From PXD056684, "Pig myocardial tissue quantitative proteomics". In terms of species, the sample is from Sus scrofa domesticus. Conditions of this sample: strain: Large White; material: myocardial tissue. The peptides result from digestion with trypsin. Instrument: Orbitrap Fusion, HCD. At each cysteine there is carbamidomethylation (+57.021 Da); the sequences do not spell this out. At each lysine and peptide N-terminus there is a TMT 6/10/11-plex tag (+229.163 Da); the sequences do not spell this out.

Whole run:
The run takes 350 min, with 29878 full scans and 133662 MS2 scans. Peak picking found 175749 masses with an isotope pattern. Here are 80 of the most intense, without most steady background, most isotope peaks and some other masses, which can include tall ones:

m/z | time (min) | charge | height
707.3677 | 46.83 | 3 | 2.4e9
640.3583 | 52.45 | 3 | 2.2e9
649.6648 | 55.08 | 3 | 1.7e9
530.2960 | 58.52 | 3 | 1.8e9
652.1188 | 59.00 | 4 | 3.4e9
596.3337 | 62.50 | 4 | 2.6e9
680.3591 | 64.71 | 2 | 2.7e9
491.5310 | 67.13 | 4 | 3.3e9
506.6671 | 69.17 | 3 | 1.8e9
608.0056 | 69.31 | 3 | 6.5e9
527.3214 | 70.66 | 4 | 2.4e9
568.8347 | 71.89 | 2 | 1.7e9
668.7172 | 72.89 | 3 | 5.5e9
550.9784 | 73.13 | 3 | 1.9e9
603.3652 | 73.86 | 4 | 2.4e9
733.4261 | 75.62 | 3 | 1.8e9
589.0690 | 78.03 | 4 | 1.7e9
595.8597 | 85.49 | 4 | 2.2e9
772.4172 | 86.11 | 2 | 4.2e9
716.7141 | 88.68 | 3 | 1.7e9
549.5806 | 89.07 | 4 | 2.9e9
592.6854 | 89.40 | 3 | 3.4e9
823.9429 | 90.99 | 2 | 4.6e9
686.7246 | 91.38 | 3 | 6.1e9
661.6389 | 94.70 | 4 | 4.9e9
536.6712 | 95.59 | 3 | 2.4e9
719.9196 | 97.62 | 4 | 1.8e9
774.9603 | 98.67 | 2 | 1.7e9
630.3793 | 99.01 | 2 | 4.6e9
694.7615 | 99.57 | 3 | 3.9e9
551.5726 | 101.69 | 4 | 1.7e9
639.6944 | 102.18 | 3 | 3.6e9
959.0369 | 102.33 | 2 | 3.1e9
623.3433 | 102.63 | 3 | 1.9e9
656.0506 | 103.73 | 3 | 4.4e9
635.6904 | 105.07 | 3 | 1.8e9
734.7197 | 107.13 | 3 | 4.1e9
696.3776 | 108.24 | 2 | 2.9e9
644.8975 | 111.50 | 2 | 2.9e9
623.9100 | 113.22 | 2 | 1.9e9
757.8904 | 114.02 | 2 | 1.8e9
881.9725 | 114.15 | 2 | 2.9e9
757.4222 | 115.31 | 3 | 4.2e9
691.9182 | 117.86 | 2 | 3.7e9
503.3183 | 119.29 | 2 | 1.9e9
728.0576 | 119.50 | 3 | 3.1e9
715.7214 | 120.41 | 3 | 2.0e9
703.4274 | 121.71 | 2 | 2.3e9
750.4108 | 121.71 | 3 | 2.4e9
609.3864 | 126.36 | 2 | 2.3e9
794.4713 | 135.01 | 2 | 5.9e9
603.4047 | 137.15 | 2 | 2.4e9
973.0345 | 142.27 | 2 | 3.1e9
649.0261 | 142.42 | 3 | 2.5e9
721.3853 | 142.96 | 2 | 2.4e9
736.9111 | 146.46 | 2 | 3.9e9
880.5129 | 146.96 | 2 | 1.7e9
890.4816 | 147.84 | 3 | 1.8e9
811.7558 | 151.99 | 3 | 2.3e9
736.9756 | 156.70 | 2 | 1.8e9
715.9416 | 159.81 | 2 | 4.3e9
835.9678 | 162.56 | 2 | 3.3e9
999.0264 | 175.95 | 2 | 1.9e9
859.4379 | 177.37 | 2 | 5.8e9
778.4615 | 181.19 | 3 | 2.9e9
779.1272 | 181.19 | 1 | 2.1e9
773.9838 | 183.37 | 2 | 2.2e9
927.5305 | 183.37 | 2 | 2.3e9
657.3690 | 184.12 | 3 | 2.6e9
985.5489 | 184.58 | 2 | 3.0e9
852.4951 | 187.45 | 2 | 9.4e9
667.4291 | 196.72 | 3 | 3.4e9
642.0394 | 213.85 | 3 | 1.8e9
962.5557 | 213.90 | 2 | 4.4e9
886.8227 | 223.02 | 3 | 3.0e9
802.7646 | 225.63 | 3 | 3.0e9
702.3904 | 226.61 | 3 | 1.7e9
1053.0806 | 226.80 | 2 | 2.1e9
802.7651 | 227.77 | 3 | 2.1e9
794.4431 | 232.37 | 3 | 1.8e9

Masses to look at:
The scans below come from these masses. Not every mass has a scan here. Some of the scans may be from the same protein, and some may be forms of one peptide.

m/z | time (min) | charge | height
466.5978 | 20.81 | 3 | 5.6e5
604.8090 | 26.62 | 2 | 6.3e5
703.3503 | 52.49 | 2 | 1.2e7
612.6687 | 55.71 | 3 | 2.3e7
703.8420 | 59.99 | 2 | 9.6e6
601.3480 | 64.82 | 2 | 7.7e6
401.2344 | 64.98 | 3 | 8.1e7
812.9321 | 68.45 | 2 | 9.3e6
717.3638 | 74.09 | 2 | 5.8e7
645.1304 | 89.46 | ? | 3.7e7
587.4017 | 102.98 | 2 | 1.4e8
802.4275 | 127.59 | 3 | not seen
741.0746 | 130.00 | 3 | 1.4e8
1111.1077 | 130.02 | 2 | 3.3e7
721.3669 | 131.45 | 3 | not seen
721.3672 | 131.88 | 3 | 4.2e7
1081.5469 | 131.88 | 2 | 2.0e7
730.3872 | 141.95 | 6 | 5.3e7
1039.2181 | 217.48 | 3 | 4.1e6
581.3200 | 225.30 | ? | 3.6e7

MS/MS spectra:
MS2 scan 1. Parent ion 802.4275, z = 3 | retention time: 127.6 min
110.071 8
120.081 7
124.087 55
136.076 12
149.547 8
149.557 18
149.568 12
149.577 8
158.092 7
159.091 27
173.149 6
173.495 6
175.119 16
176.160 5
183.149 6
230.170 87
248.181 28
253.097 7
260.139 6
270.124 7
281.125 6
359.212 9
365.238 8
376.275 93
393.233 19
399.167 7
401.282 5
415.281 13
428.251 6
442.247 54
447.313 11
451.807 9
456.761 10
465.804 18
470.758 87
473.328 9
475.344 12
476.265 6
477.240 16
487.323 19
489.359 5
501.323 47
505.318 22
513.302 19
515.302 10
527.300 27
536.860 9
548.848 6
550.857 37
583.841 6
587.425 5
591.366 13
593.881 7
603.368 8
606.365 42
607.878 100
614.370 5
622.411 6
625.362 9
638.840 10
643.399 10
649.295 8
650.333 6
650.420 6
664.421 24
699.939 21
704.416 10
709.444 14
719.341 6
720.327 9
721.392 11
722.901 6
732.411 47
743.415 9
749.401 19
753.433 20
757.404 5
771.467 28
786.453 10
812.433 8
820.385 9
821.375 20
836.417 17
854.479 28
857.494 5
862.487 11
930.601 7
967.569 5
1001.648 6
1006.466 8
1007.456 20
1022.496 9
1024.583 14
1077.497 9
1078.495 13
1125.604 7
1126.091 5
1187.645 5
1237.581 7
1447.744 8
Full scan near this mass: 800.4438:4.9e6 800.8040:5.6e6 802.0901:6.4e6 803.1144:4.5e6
Peak annotations: no ion series assigned
First choice: none found

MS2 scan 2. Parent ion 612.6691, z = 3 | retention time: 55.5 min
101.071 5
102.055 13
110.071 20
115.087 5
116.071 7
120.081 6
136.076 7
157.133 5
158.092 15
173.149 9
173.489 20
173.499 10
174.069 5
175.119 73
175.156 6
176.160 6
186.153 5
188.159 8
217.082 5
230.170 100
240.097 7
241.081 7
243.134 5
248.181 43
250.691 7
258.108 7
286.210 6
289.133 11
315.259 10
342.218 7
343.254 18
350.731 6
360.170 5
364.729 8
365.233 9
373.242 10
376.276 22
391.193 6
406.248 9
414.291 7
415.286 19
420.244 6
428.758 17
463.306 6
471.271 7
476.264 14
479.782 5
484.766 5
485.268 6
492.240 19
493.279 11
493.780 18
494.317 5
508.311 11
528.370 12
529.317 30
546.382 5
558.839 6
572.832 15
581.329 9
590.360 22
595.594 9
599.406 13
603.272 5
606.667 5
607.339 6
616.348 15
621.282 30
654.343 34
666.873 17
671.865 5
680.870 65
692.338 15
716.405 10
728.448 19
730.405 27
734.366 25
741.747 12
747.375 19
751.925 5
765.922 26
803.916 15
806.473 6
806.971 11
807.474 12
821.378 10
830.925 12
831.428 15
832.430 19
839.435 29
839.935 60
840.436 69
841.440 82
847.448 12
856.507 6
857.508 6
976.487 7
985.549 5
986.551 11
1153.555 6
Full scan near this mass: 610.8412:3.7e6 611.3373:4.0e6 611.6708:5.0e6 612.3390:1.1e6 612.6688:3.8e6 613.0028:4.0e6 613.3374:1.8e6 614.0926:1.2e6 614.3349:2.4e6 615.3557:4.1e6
Peak annotations:
| m/z | ion |
|---|---|
| 102.055 | immonium E |
| 158.092 | y1-NH3 |
| 175.119 | y1 |
| 230.170 | tag ion |
| 289.133 | y2-NH3 |
| 315.259 | a1 |
| 343.254 | b1 |
| 360.170 | y3-NH3 |
| 414.291 | b2 |
| 476.264 | y4 |
| 508.311 | b5 2+ |
| 529.317 | b3 |
| 572.832 | b6 2+ |
| 606.667 | parent-H2O 3+ |
| 607.339 | b7-H2O 2+ |
| 616.348 | b7 2+ |
| 654.343 | y9 2+ |
| 671.865 | b8-H2O 2+ |
| 680.870 | b8 2+ |
| 692.338 | y6 |
| 730.405 | b9 2+ |
| 747.375 | y11 2+ |
| 765.922 | b10 2+ |
| 821.378 | y7 |
First choice: LADKEESEVAMR
Match confidence: very high, 99%
Close rivals: n/a
Protein: Protein-glutamine gamma-glutamyltransferase 2 (TGM2, A0A0B8RZZ6)

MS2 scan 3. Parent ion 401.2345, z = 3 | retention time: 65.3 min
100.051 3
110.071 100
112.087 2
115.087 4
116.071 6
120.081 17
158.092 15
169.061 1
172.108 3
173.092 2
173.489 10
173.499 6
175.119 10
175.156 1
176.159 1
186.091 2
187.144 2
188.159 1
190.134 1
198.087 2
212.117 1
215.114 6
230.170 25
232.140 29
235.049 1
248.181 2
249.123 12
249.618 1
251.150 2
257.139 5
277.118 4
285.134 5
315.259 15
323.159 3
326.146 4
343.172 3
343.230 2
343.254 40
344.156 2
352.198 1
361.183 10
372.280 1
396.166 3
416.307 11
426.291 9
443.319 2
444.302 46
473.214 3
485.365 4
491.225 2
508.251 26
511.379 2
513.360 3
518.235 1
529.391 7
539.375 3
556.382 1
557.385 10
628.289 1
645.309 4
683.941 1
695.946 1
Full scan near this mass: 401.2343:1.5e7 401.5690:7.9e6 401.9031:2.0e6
Peak annotations:
| m/z | ion |
|---|---|
| 110.071 | immonium H |
| 112.087 | immonium R-NH3 |
| 120.081 | immonium F |
| 158.092 | y1-NH3 |
| 175.119 | y1 |
| 215.114 | y2-NH3 |
| 230.170 | tag ion |
| 232.140 | y2 |
| 249.123 | FE-CO internal |
| 251.150 | LH internal |
| 257.139 | HF-CO internal |
| 277.118 | FE internal |
| 285.134 | HF internal |
| 315.259 | a1 |
| 323.159 | y5 2+ |
| 343.172 | y3-H2O |
| 343.254 | b1 |
| 344.156 | y3-NH3 |
| 352.198 | TLH internal |
| 361.183 | y3 |
| 416.307 | a2 |
| 426.291 | b2-H2O |
| 444.302 | b2 |
| 491.225 | y4-NH3 |
| 508.251 | y4 |
| 529.391 | a3 |
| 539.375 | b3-H2O |
| 557.385 | b3 |
| 628.289 | y5-NH3 |
| 645.309 | y5 |
First choice: LTLHFEGR
Match confidence: very high, 99%
Close rivals: n/a
Protein: Protein-glutamine gamma-glutamyltransferase 2 (TGM2, A0A0B8RZZ6)

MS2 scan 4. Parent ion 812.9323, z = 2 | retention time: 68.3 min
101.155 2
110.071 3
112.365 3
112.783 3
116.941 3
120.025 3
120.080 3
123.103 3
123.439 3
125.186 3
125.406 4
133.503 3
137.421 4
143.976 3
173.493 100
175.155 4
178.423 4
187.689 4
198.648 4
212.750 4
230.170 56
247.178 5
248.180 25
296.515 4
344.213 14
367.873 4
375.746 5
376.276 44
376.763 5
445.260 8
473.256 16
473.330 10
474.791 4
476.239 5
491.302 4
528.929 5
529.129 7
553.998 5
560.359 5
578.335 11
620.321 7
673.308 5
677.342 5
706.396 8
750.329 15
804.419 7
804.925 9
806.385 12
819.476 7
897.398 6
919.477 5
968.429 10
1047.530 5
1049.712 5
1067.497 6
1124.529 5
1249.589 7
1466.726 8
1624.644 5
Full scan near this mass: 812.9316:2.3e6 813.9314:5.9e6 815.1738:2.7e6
Peak annotations:
| m/z | ion |
|---|---|
| 120.080 | immonium F |
| 230.170 | tag ion |
| 344.213 | b1 |
| 376.276 | y1 |
| 445.260 | a2 |
| 473.256 | b2 |
| 491.302 | y2 |
| 578.335 | y3 |
| 620.321 | b3 |
| 677.342 | b4 |
| 706.396 | y4 |
| 804.419 | parent-NH3 2+ |
| 804.925 | parent-NH3 2+ iso1 |
| 806.385 | b5 |
| 819.476 | y5 |
| 919.477 | b6 |
| 1047.530 | b7 |
| 1249.589 | b9 |
First choice: NEFGEIQSDK
Match confidence: very high, 99%
Close rivals: n/a
Protein: Protein-glutamine gamma-glutamyltransferase 2 (TGM2, A0A0B8RZZ6)
Likely interfering peptide: STGCDFAVSPK, 2+, precursor 813.93. Ions: y2 473.330, y3 560.359, b5 750.329, b6 897.398, b7 968.429, b8 1067.497

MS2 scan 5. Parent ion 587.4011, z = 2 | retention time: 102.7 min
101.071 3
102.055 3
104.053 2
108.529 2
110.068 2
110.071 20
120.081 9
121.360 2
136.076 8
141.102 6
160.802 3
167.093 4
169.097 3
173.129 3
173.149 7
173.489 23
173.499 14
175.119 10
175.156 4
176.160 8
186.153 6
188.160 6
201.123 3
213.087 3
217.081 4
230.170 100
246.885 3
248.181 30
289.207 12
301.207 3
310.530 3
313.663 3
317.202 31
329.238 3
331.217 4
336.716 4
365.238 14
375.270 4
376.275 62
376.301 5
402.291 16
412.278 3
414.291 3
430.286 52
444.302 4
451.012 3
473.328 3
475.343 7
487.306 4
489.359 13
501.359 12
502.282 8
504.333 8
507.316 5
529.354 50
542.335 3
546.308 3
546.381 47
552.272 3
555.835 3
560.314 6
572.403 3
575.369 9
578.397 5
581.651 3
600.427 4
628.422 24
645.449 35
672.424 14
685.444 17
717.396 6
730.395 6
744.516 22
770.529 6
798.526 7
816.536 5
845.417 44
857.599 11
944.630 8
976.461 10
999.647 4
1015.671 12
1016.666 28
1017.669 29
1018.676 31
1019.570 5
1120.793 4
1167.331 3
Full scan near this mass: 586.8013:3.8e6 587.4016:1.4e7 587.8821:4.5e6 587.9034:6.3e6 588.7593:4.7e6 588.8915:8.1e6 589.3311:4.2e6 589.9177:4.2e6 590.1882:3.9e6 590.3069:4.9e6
Peak annotations:
| m/z | ion |
|---|---|
| 230.170 | tag ion |
| 289.207 | a1 |
| 317.202 | b1 |
| 376.275 | y1 |
| 402.291 | a2 |
| 412.278 | b2-H2O |
| 430.286 | b2 |
| 489.359 | y2 |
| 501.359 | a3 |
| 529.354 | b3 |
| 546.381 | y3 |
| 578.397 | parent-H2O 2+ |
| 600.427 | a4 |
| 628.422 | b4 |
| 645.449 | y4 |
| 685.444 | b5 |
| 744.516 | y5 |
| 770.529 | a6 |
| 798.526 | b6 |
| 857.599 | y6 |
First choice: SLVVGLK
Match confidence: very high, 99%
Close rivals: n/a
Protein: Protein-glutamine gamma-glutamyltransferase 2 (TGM2, A0A0B8RZZ6)

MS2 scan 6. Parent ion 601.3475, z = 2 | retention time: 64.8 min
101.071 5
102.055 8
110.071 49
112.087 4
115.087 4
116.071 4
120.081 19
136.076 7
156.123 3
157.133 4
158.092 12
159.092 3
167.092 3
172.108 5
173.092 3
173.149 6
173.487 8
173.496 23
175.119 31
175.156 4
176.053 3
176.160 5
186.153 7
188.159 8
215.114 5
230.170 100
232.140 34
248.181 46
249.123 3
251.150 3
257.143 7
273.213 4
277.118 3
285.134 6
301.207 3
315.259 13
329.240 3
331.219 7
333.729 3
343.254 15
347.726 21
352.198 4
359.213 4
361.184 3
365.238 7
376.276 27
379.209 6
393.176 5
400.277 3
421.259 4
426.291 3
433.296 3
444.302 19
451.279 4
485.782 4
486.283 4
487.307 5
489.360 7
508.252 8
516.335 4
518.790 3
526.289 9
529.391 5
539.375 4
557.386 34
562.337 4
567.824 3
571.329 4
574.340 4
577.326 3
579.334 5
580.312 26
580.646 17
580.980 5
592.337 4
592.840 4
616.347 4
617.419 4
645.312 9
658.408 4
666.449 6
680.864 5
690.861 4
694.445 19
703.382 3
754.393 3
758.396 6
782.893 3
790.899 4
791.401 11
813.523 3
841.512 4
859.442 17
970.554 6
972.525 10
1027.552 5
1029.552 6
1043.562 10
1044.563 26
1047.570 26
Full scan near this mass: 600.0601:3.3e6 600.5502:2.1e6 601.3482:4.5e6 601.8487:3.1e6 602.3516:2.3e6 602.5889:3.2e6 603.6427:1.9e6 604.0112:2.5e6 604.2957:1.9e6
The same neutral mass as scan 3, at another charge and at about the same time. Recurring here: that scan's b1, b2, b3, y1, y2, y3, y4 and y5.
Peak annotations:
| m/z | ion |
|---|---|
| 102.055 | immonium E |
| 110.071 | immonium H |
| 112.087 | immonium R-NH3 |
| 120.081 | immonium F |
| 158.092 | y1-NH3 |
| 175.119 | y1 |
| 215.114 | y2-NH3 |
| 230.170 | tag ion |
| 232.140 | y2 |
| 315.259 | a1 |
| 343.254 | b1 |
| 347.726 | b4 2+ |
| 352.198 | TLH internal |
| 361.184 | y3 |
| 421.259 | b5 2+ |
| 426.291 | b2-H2O |
| 444.302 | b2 |
| 485.782 | b6 2+ |
| 486.283 | b6 2+ iso1 |
| 508.252 | y4 |
| 529.391 | a3 |
| 539.375 | b3-H2O |
| 557.386 | b3 |
| 592.337 | parent-H2O 2+ |
| 592.840 | parent-NH3 2+ |
| 645.312 | y5 |
| 666.449 | a4 |
| 694.445 | b4 |
| 758.396 | y6 |
| 813.523 | a5 |
| 841.512 | b5 |
| 859.442 | y7 |
| 970.554 | b6 |
First choice: LTLHFEGR
Match confidence: very high, 99%
Close rivals: n/a
Protein: Protein-glutamine gamma-glutamyltransferase 2 (TGM2, A0A0B8RZZ6)

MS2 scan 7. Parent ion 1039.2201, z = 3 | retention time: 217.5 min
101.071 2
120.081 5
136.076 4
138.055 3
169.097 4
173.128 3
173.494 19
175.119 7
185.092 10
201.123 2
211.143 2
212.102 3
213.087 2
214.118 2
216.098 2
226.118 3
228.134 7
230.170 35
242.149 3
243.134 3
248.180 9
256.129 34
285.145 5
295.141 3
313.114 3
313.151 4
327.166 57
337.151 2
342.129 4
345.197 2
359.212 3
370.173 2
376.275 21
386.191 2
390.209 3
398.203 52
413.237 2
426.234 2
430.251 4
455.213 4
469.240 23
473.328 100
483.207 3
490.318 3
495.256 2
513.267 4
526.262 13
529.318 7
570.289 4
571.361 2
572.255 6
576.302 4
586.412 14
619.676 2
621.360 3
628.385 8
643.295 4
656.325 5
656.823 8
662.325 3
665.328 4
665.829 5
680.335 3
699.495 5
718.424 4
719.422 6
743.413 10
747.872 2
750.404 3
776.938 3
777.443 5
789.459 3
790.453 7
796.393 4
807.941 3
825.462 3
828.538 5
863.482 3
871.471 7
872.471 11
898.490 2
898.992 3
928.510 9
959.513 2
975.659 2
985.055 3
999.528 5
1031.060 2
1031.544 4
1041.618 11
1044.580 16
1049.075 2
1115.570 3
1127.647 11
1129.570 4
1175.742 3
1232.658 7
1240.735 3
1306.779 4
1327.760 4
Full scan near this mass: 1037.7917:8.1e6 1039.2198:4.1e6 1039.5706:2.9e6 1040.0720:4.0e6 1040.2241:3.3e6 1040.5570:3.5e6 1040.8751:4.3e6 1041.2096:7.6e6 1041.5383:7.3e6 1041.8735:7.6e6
Peak annotations:
| m/z | ion |
|---|---|
| 101.071 | immonium Q |
| 136.076 | immonium Y |
| 175.119 | y1 |
| 230.170 | tag ion |
| 430.251 | b2 |
| 529.318 | b3 |
| 628.385 | b4 |
| 718.424 | y6 |
| 743.413 | b5 |
| 789.459 | y7 |
| 871.471 | b6 |
| 999.528 | b7 |
| 1044.580 | y10 |
| 1232.658 | y12 |
First choice: AEVVDQQDNTLSLQLSTPASAPIGLYR
Match confidence: high, 90%
Close rivals: n/a
Protein: Protein-glutamine gamma-glutamyltransferase 2 (TGM2, A0A0B8RZZ6)

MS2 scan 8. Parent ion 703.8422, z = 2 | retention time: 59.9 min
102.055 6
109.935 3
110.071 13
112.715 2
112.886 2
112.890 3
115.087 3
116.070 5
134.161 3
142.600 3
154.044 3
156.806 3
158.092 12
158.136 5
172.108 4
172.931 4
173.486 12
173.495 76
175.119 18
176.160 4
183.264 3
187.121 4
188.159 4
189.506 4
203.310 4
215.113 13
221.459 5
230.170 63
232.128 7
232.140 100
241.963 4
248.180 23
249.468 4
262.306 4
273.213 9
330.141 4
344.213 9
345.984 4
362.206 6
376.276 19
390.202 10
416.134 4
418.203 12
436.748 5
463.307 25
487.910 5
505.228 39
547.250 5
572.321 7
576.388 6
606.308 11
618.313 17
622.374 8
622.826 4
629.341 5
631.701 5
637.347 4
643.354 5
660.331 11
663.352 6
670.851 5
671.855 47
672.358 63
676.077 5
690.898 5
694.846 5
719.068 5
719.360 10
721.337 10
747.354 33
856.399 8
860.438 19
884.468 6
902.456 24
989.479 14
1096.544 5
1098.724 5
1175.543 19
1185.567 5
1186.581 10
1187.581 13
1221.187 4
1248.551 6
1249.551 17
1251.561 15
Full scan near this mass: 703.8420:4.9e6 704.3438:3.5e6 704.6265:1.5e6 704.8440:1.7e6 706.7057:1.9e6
Peak annotations:
| m/z | ion |
|---|---|
| 102.055 | immonium E |
| 158.092 | y1-NH3 |
| 175.119 | y1 |
| 215.113 | y2-NH3 |
| 230.170 | tag ion |
| 232.140 | y2 |
| 330.141 | y3-NH3 |
| 362.206 | a1 |
| 390.202 | b1 |
| 418.203 | y4 |
| 505.228 | b2 |
| 547.250 | y5 |
| 618.313 | b3 |
| 660.331 | y6 |
| 719.360 | a4 |
| 747.354 | b4 |
| 860.438 | b5 |
| 902.456 | y8 |
| 989.479 | b6 |
| 1175.543 | b8 |
First choice: CDLELEAN(+0.98)GR
Match confidence: very high, 99%
Close rivals: n/a
Protein: Protein-glutamine gamma-glutamyltransferase 2 (TGM2, A0A0B8RZZ6)

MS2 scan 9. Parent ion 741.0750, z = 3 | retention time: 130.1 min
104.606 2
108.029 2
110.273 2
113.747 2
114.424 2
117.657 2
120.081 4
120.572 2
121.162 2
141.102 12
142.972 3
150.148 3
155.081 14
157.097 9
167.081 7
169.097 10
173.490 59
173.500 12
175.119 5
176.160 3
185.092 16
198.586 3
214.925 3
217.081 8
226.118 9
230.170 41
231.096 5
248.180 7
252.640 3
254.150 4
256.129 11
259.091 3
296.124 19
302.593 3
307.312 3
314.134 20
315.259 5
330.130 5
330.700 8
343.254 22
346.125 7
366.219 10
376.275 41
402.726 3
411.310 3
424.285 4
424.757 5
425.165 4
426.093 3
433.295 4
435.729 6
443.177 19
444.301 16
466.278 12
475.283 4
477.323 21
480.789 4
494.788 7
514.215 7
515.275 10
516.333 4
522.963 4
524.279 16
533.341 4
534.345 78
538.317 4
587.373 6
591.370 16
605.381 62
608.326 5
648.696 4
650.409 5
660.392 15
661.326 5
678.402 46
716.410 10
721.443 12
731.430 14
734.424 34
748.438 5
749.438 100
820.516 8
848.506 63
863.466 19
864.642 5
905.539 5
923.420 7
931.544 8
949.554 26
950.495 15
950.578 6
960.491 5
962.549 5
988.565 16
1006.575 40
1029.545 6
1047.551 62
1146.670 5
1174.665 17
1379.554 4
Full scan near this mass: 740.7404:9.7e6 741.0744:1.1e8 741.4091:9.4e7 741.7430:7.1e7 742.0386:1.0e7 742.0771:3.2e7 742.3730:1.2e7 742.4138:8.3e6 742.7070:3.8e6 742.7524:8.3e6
Peak annotations:
| m/z | ion |
|---|---|
| 120.081 | immonium F |
| 141.102 | PA-CO internal |
| 155.081 | GP internal |
| 157.097 | PS-CO internal |
| 167.081 | PS-H2O internal |
| 169.097 | PA internal |
| 185.092 | PS internal |
| 217.081 | SE internal |
| 226.118 | GPA internal |
| 230.170 | tag ion |
| 231.096 | EE-CO internal |
| 256.129 | TGP internal |
| 259.091 | EE internal |
| 296.124 | PSE-H2O internal |
| 314.134 | PSE internal |
| 315.259 | a1 |
| 330.130 | EEA internal |
| 343.254 | b1 |
| 346.125 | SEE internal |
| 376.275 | y1 |
| 443.177 | PSEE internal |
| 444.301 | b2 |
| 477.323 | y2 |
| 514.215 | PSEEA internal |
| 515.275 | y8-H2O 2+ |
| 516.333 | y3-H2O |
| 524.279 | y8 2+ |
| 534.345 | y3 |
| 587.373 | y4-H2O |
| 591.370 | b3 |
| 605.381 | y4 |
| 608.326 | y10 2+ |
| 650.409 | a4 |
| 660.392 | b4-H2O |
| 678.402 | b4 |
| 716.410 | y5-H2O |
| 721.443 | a5 |
| 731.430 | b5-H2O |
| 734.424 | y5 |
| 749.438 | b5 |
| 820.516 | a6 |
| 848.506 | b6 |
| 863.466 | y6 |
| 931.544 | b7-H2O |
| 949.554 | b7 |
| 950.495 | y7 |
| 988.565 | b8-H2O |
| 1006.575 | b8 |
| 1029.545 | y8-H2O |
| 1047.551 | y8 |
| 1146.670 | a10 |
| 1174.665 | b10 |
First choice: LTFSAVTGPAPSEEAGTK
Match confidence: very high, 99%
Close rivals: n/a
Protein: Protein-glutamine gamma-glutamyltransferase 2 (TGM2, A0A0B8RZZ6)

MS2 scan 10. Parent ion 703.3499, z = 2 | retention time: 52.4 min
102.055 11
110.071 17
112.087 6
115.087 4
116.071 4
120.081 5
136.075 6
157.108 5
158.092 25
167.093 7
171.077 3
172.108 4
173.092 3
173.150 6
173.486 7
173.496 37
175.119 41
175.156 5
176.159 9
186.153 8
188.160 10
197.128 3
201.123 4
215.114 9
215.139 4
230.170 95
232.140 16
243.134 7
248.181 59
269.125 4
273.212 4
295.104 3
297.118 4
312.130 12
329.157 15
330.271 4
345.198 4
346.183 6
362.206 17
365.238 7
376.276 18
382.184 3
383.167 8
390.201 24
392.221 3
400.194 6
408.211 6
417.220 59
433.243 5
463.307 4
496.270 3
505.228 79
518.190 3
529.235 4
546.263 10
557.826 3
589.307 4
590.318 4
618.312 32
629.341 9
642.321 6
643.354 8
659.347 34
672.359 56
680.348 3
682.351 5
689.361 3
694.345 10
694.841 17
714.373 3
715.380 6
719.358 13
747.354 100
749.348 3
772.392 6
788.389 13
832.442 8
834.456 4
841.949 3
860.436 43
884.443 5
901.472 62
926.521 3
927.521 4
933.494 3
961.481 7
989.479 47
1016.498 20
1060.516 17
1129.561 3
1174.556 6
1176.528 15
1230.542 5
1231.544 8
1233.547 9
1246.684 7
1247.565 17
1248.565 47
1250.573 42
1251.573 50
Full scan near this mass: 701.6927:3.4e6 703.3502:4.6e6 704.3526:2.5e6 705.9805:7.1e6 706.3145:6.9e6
Relative to scan 8, the neutral mass is about 0.98 Da lighter. Recurring here: that scan's b1, b2, b3, b4, b5, b6, y1 and y2. Shifted by that mass: that scan's b8 to 1174.556, y4 to 417.220, y5 to 546.263, y6 to 659.347, y8 to 901.472.
Peak annotations:
| m/z | ion |
|---|---|
| 102.055 | immonium E |
| 112.087 | immonium R-NH3 |
| 157.108 | y1-H2O |
| 158.092 | y1-NH3 |
| 175.119 | y1 |
| 215.114 | y2-NH3 |
| 215.139 | LE-CO internal |
| 230.170 | tag ion |
| 232.140 | y2 |
| 243.134 | LE internal |
| 329.157 | y3-NH3 |
| 346.183 | y3 |
| 362.206 | a1 |
| 390.201 | b1 |
| 400.194 | y4-NH3 |
| 417.220 | y4 |
| 505.228 | b2 |
| 529.235 | y5-NH3 |
| 546.263 | y5 |
| 590.318 | a3 |
| 618.312 | b3 |
| 642.321 | y6-NH3 |
| 659.347 | y6 |
| 694.345 | parent-H2O 2+ |
| 694.841 | parent-NH3 2+ |
| 719.358 | a4 |
| 747.354 | b4 |
| 788.389 | y7 |
| 832.442 | a5 |
| 860.436 | b5 |
| 884.443 | y8-NH3 |
| 901.472 | y8 |
| 961.481 | a6 |
| 989.479 | b6 |
| 1016.498 | y9 |
| 1060.516 | b7 |
| 1174.556 | b8 |
First choice: CDLELEANGR
Match confidence: very high, 99%
Close rivals: n/a
Protein: Protein-glutamine gamma-glutamyltransferase 2 (TGM2, A0A0B8RZZ6)

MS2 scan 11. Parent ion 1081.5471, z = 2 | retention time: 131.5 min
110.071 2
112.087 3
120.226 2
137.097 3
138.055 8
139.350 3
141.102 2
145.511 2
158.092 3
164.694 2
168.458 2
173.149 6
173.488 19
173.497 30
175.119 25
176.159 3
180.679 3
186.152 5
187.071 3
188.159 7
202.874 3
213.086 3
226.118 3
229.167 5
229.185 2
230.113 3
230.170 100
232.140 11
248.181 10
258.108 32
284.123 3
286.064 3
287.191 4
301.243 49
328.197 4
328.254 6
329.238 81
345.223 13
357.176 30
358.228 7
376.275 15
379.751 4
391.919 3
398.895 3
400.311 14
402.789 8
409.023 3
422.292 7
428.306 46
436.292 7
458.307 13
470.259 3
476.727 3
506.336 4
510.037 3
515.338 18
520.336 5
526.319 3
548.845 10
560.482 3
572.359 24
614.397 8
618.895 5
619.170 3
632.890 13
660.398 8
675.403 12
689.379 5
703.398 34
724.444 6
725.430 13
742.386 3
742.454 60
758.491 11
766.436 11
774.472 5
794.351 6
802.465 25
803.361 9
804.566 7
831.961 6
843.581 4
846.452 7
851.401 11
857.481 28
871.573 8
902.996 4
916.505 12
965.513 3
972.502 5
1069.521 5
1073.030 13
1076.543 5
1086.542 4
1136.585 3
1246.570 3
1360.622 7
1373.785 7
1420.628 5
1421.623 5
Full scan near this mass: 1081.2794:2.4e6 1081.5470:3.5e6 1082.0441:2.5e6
Peak annotations:
| m/z | ion |
|---|---|
| 112.087 | immonium R-NH3 |
| 158.092 | y1-NH3 |
| 175.119 | y1 |
| 230.170 | tag ion |
| 232.140 | y2 |
| 301.243 | a1 |
| 328.197 | y3-NH3 |
| 329.238 | b1 |
| 345.223 | y3 |
| 400.311 | a2 |
| 428.306 | b2 |
| 458.307 | y4 |
| 515.338 | b3 |
| 572.359 | b4 |
| 614.397 | y6 |
| 675.403 | a5 |
| 703.398 | b5 |
| 725.430 | y7-NH3 |
| 742.454 | y7 |
| 774.472 | a6 |
| 802.465 | b6 |
| 857.481 | y8 |
| 916.505 | b7 |
| 972.502 | y9 |
| 1069.521 | y10-NH3 |
| 1073.030 | parent-NH3 2+ |
| 1076.543 | b8 |
| 1086.542 | y10 |
| 1246.570 | y11 |
| 1360.622 | y12 |
| 1420.628 | b11 |
| 1421.623 | b11 iso1 |
First choice: VVSGMVNCNDDQGVLLGR
Match confidence: very high, 99%
Close rivals: n/a
Protein: Protein-glutamine gamma-glutamyltransferase 2 (TGM2, A0A0B8RZZ6)

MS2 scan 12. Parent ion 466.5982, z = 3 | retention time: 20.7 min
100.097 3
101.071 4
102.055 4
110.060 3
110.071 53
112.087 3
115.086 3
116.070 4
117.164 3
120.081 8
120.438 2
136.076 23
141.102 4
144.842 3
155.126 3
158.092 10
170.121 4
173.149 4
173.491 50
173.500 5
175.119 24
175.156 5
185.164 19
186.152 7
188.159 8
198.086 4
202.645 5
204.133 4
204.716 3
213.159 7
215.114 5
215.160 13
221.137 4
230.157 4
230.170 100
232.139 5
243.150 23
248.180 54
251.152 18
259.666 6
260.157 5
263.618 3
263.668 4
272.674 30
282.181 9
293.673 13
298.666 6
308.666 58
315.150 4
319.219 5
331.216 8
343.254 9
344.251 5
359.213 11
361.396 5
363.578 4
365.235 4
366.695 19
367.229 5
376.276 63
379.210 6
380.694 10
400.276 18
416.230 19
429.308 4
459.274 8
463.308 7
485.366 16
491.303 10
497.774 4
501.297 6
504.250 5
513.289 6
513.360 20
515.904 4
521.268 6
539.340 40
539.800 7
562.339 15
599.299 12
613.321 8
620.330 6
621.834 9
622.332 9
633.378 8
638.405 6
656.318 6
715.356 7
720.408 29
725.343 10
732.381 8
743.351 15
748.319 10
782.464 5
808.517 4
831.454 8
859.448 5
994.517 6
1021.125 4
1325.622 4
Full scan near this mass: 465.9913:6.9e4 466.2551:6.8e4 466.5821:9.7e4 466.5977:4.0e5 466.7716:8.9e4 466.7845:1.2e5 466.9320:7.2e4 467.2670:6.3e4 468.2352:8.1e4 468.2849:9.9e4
Peak annotations:
| m/z | ion |
|---|---|
| 112.087 | immonium R-NH3 |
| 136.076 | immonium Y |
| 230.170 | tag ion |
| 251.152 | b2 2+ |
| 308.666 | b3 2+ |
| 376.276 | y1 |
| 380.694 | b5 2+ |
| 501.297 | b2 |
| 539.340 | y2 |
| 599.299 | b3-NH3 |
| 638.405 | y3 |
| 656.318 | b4-NH3 |
| 743.351 | b5-NH3 |
| 782.464 | y5 |
| 831.454 | a6 |
| 859.448 | b6 |
| 994.517 | y7-H2O |
First choice: RDDGSVYK
Match confidence: high, 95%
Close rivals: n/a
Protein: Protein-glutamine gamma-glutamyltransferase 2 (TGM2, A0A0B8RZZ6)

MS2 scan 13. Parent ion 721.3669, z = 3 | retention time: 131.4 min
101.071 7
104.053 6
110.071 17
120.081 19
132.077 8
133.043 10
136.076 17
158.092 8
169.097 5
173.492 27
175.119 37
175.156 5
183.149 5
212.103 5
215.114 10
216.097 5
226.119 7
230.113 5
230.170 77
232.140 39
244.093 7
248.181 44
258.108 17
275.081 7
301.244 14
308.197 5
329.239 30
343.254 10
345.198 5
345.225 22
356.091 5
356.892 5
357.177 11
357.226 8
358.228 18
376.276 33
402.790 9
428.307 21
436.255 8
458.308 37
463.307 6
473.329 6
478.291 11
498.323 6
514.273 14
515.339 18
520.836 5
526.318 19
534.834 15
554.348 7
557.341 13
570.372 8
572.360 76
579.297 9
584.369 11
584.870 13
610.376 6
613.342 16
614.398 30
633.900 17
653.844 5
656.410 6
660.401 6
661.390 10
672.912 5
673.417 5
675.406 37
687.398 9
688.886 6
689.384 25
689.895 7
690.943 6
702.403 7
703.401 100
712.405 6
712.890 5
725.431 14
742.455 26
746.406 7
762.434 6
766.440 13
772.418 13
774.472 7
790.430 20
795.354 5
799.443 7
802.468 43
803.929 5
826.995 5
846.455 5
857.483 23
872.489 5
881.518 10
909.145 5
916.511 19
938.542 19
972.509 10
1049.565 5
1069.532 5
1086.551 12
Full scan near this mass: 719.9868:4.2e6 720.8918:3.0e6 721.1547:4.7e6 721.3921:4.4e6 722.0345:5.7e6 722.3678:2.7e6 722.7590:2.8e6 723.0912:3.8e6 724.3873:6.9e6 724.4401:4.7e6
The same neutral mass as scan 11, at another charge and at about the same time. Shared peaks include scan 11's y2, y3, y4, y6, y7, y8, y9 and y10.
Peak annotations:
| m/z | ion |
|---|---|
| 101.071 | immonium Q |
| 104.053 | immonium M |
| 133.043 | immonium C(cam) |
| 158.092 | y1-NH3 |
| 175.119 | y1 |
| 215.114 | y2-NH3 |
| 216.097 | DQ-CO internal |
| 230.170 | tag ion |
| 232.140 | y2 |
| 244.093 | DQ internal |
| 275.081 | NC internal |
| 301.244 | a1 |
| 329.239 | b1 |
| 345.225 | y3 |
| 428.307 | b2 |
| 458.308 | y4 |
| 515.339 | b3 |
| 554.348 | b4-H2O |
| 572.360 | b4 |
| 614.398 | y6 |
| 675.406 | a5 |
| 703.401 | b5 |
| 725.431 | y7-NH3 |
| 742.455 | y7 |
| 774.472 | a6 |
| 802.468 | b6 |
| 857.483 | y8 |
| 916.511 | b7 |
| 972.509 | y9 |
| 1069.532 | y10-NH3 |
| 1086.551 | y10 |
First choice: VVSGMVNCNDDQGVLLGR
Match confidence: very high, 99%
Close rivals: n/a
Protein: Protein-glutamine gamma-glutamyltransferase 2 (TGM2, A0A0B8RZZ6)

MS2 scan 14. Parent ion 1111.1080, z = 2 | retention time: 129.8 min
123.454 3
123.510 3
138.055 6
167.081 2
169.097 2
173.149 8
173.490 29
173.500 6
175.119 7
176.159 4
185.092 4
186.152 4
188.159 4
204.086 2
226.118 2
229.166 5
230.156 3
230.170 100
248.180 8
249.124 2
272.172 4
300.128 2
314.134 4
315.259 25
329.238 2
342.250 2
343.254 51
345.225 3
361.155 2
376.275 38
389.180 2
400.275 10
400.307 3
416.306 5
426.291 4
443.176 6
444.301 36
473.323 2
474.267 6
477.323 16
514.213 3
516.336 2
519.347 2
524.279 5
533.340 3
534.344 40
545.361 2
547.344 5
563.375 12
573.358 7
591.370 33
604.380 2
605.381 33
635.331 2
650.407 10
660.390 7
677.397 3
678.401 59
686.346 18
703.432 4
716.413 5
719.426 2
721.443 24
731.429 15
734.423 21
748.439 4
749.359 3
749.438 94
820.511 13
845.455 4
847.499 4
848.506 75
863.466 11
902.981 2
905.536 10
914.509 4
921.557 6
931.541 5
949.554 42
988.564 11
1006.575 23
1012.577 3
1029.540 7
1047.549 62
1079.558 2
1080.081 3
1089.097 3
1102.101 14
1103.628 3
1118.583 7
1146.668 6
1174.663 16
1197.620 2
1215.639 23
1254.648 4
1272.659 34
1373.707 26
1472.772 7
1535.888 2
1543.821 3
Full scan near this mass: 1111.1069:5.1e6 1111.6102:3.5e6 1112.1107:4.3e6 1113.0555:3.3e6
The same neutral mass as scan 9, in a different charge state and at about the same time. Recurring here: scan 9's b10, y1, y2, y3, y4, y5, y6 and y8.
Peak annotations:
| m/z | ion |
|---|---|
| 167.081 | PS-H2O internal |
| 169.097 | PA internal |
| 185.092 | PS internal |
| 226.118 | GPA internal |
| 230.170 | tag ion |
| 249.124 | TF internal |
| 314.134 | PSE internal |
| 315.259 | a1 |
| 343.254 | b1 |
| 376.275 | y1 |
| 416.306 | a2 |
| 426.291 | b2-H2O |
| 443.176 | PSEE internal |
| 444.301 | b2 |
| 477.323 | y2 |
| 514.213 | PSEEA internal |
| 516.336 | y3-H2O |
| 534.344 | y3 |
| 563.375 | a3 |
| 573.358 | b3-H2O |
| 591.370 | b3 |
| 605.381 | y4 |
| 650.407 | a4 |
| 660.390 | b4-H2O |
| 678.401 | b4 |
| 716.413 | y5-H2O |
| 721.443 | a5 |
| 731.429 | b5-H2O |
| 734.423 | y5 |
| 749.438 | b5 |
| 820.511 | a6 |
| 845.455 | y6-H2O |
| 848.506 | b6 |
| 863.466 | y6 |
| 921.557 | a7 |
| 931.541 | b7-H2O |
| 949.554 | b7 |
| 988.564 | b8-H2O |
| 1006.575 | b8 |
| 1029.540 | y8-H2O |
| 1047.549 | y8 |
| 1102.101 | parent-H2O 2+ |
| 1103.628 | b9 |
| 1118.583 | y9 |
| 1146.668 | a10 |
| 1174.663 | b10 |
| 1197.620 | y10-H2O |
| 1215.639 | y10 |
| 1254.648 | y11-H2O |
| 1272.659 | y11 |
| 1373.707 | y12 |
| 1472.772 | y13 |
| 1543.821 | y14 |
First choice: LTFSAVTGPAPSEEAGTK
Match confidence: very high, 99%
Close rivals: n/a
Protein: Protein-glutamine gamma-glutamyltransferase 2 (TGM2, A0A0B8RZZ6)

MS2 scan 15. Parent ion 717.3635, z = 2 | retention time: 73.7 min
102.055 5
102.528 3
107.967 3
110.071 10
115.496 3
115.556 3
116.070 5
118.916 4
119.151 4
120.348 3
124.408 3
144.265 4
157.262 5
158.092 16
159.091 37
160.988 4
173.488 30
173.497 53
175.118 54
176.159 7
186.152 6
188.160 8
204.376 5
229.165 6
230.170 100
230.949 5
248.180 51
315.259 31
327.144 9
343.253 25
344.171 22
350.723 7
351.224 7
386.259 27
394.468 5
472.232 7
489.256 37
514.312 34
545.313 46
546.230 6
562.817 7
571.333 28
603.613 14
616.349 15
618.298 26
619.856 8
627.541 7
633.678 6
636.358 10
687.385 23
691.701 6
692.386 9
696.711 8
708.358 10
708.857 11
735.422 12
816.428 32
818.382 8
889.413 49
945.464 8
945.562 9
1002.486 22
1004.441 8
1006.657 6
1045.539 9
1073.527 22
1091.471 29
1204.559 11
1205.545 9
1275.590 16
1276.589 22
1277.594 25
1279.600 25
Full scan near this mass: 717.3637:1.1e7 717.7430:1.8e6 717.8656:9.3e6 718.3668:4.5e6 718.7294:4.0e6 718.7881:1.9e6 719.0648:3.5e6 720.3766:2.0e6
Peak annotations:
| m/z | ion |
|---|---|
| 102.055 | immonium E |
| 158.092 | y1-NH3 |
| 159.091 | immonium W |
| 175.118 | y1 |
| 230.170 | tag ion |
| 315.259 | a1 |
| 343.253 | b1 |
| 344.171 | y2-NH3 |
| 472.232 | y4-NH3 |
| 489.256 | y4 |
| 545.313 | b3 |
| 616.349 | b4 |
| 618.298 | y5 |
| 687.385 | b5 |
| 708.358 | parent-H2O 2+ |
| 708.857 | parent-H2O 2+ iso1 |
| 816.428 | b6 |
| 818.382 | y7 |
| 889.413 | y8 |
| 945.464 | b7 |
| 1002.486 | b8 |
| 1004.441 | y9 |
| 1045.539 | a9 |
| 1073.527 | b9 |
| 1091.471 | y10 |
First choice: LSDAAEEGAWR
Match confidence: very high, 99%
Close rivals: n/a
Protein: Protein-glutamine gamma-glutamyltransferase 2 (TGM2, A0A0B8RZZ6)

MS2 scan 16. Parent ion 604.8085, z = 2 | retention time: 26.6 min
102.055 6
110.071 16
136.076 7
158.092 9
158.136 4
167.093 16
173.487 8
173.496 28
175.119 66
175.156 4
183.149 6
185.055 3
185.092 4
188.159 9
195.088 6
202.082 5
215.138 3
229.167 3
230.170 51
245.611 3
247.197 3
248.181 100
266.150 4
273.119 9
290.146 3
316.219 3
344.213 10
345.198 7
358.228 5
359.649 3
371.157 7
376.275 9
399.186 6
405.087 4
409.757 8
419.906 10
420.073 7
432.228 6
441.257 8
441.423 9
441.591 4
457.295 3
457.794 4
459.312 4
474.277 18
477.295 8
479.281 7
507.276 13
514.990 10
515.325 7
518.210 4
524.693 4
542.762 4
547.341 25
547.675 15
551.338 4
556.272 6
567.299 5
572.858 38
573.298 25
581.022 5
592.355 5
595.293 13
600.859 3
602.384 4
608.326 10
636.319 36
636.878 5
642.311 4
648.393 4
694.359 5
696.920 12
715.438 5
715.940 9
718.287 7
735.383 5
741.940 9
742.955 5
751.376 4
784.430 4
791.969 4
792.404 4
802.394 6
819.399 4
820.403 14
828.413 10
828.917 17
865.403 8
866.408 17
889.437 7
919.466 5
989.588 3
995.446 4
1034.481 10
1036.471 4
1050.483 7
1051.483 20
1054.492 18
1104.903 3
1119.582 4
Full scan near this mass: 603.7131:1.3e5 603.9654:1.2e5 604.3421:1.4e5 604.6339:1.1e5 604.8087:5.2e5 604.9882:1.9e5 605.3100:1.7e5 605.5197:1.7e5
Peak annotations:
| m/z | ion |
|---|---|
| 102.055 | immonium E |
| 136.076 | immonium Y |
| 158.092 | y1-NH3 |
| 175.119 | y1 |
| 230.170 | tag ion |
| 273.119 | y2-NH3 |
| 290.146 | y2 |
| 316.219 | a1 |
| 344.213 | b1 |
| 399.186 | PSVD internal |
| 479.281 | a2 |
| 507.276 | b2 |
| 556.272 | y5-NH3 |
| 573.298 | y5 |
| 608.326 | a3 |
| 636.319 | b3 |
| 792.404 | a5 |
| 802.394 | b5-H2O |
| 820.403 | b5 |
| 865.403 | y7 |
| 919.466 | b6 |
First choice: NYEPSVDR
Match confidence: very high, 99%
Close rivals: n/a
Protein: Protein-glutamine gamma-glutamyltransferase 2 (TGM2, A0A0B8RZZ6)

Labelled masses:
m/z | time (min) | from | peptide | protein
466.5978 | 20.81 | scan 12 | RDDGSVYK | TGM2
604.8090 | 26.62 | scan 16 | NYEPSVDR | TGM2
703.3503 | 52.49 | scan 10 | CDLELEANGR | TGM2
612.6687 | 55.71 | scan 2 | LADKEESEVAMR | TGM2
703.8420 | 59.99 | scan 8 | CDLELEAN(+0.98)GR | TGM2
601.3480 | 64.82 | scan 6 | LTLHFEGR | TGM2
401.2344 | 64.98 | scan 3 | LTLHFEGR | TGM2
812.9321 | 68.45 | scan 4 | NEFGEIQSDK | TGM2
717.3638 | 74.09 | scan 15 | LSDAAEEGAWR | TGM2
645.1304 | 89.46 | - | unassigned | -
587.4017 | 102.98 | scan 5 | SLVVGLK | TGM2
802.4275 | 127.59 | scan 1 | unassigned | -
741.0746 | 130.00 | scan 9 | LTFSAVTGPAPSEEAGTK | TGM2
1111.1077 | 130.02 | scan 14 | LTFSAVTGPAPSEEAGTK | TGM2
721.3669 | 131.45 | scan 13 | VVSGMVNCNDDQGVLLGR | TGM2
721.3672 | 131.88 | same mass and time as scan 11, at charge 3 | VVSGMVNCNDDQGVLLGR | TGM2
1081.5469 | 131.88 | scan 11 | VVSGMVNCNDDQGVLLGR | TGM2
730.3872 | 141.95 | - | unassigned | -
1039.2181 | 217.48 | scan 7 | AEVVDQQDNTLSLQLSTPASAPIGLYR | TGM2
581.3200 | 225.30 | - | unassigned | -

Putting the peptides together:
- Scans 2, 3, 4, 5, 6, 7, 8, 9, 10, 11, 12, 13, 14, 15 and 16: 11 peptides of Protein-glutamine gamma-glutamyltransferase 2 (TGM2, A0A0B8RZZ6). These scans cover residues 10-19, 41-74, 79-116, 223-240, 318-327, 407-414, 419-425 and 465-476 of its 687 residues.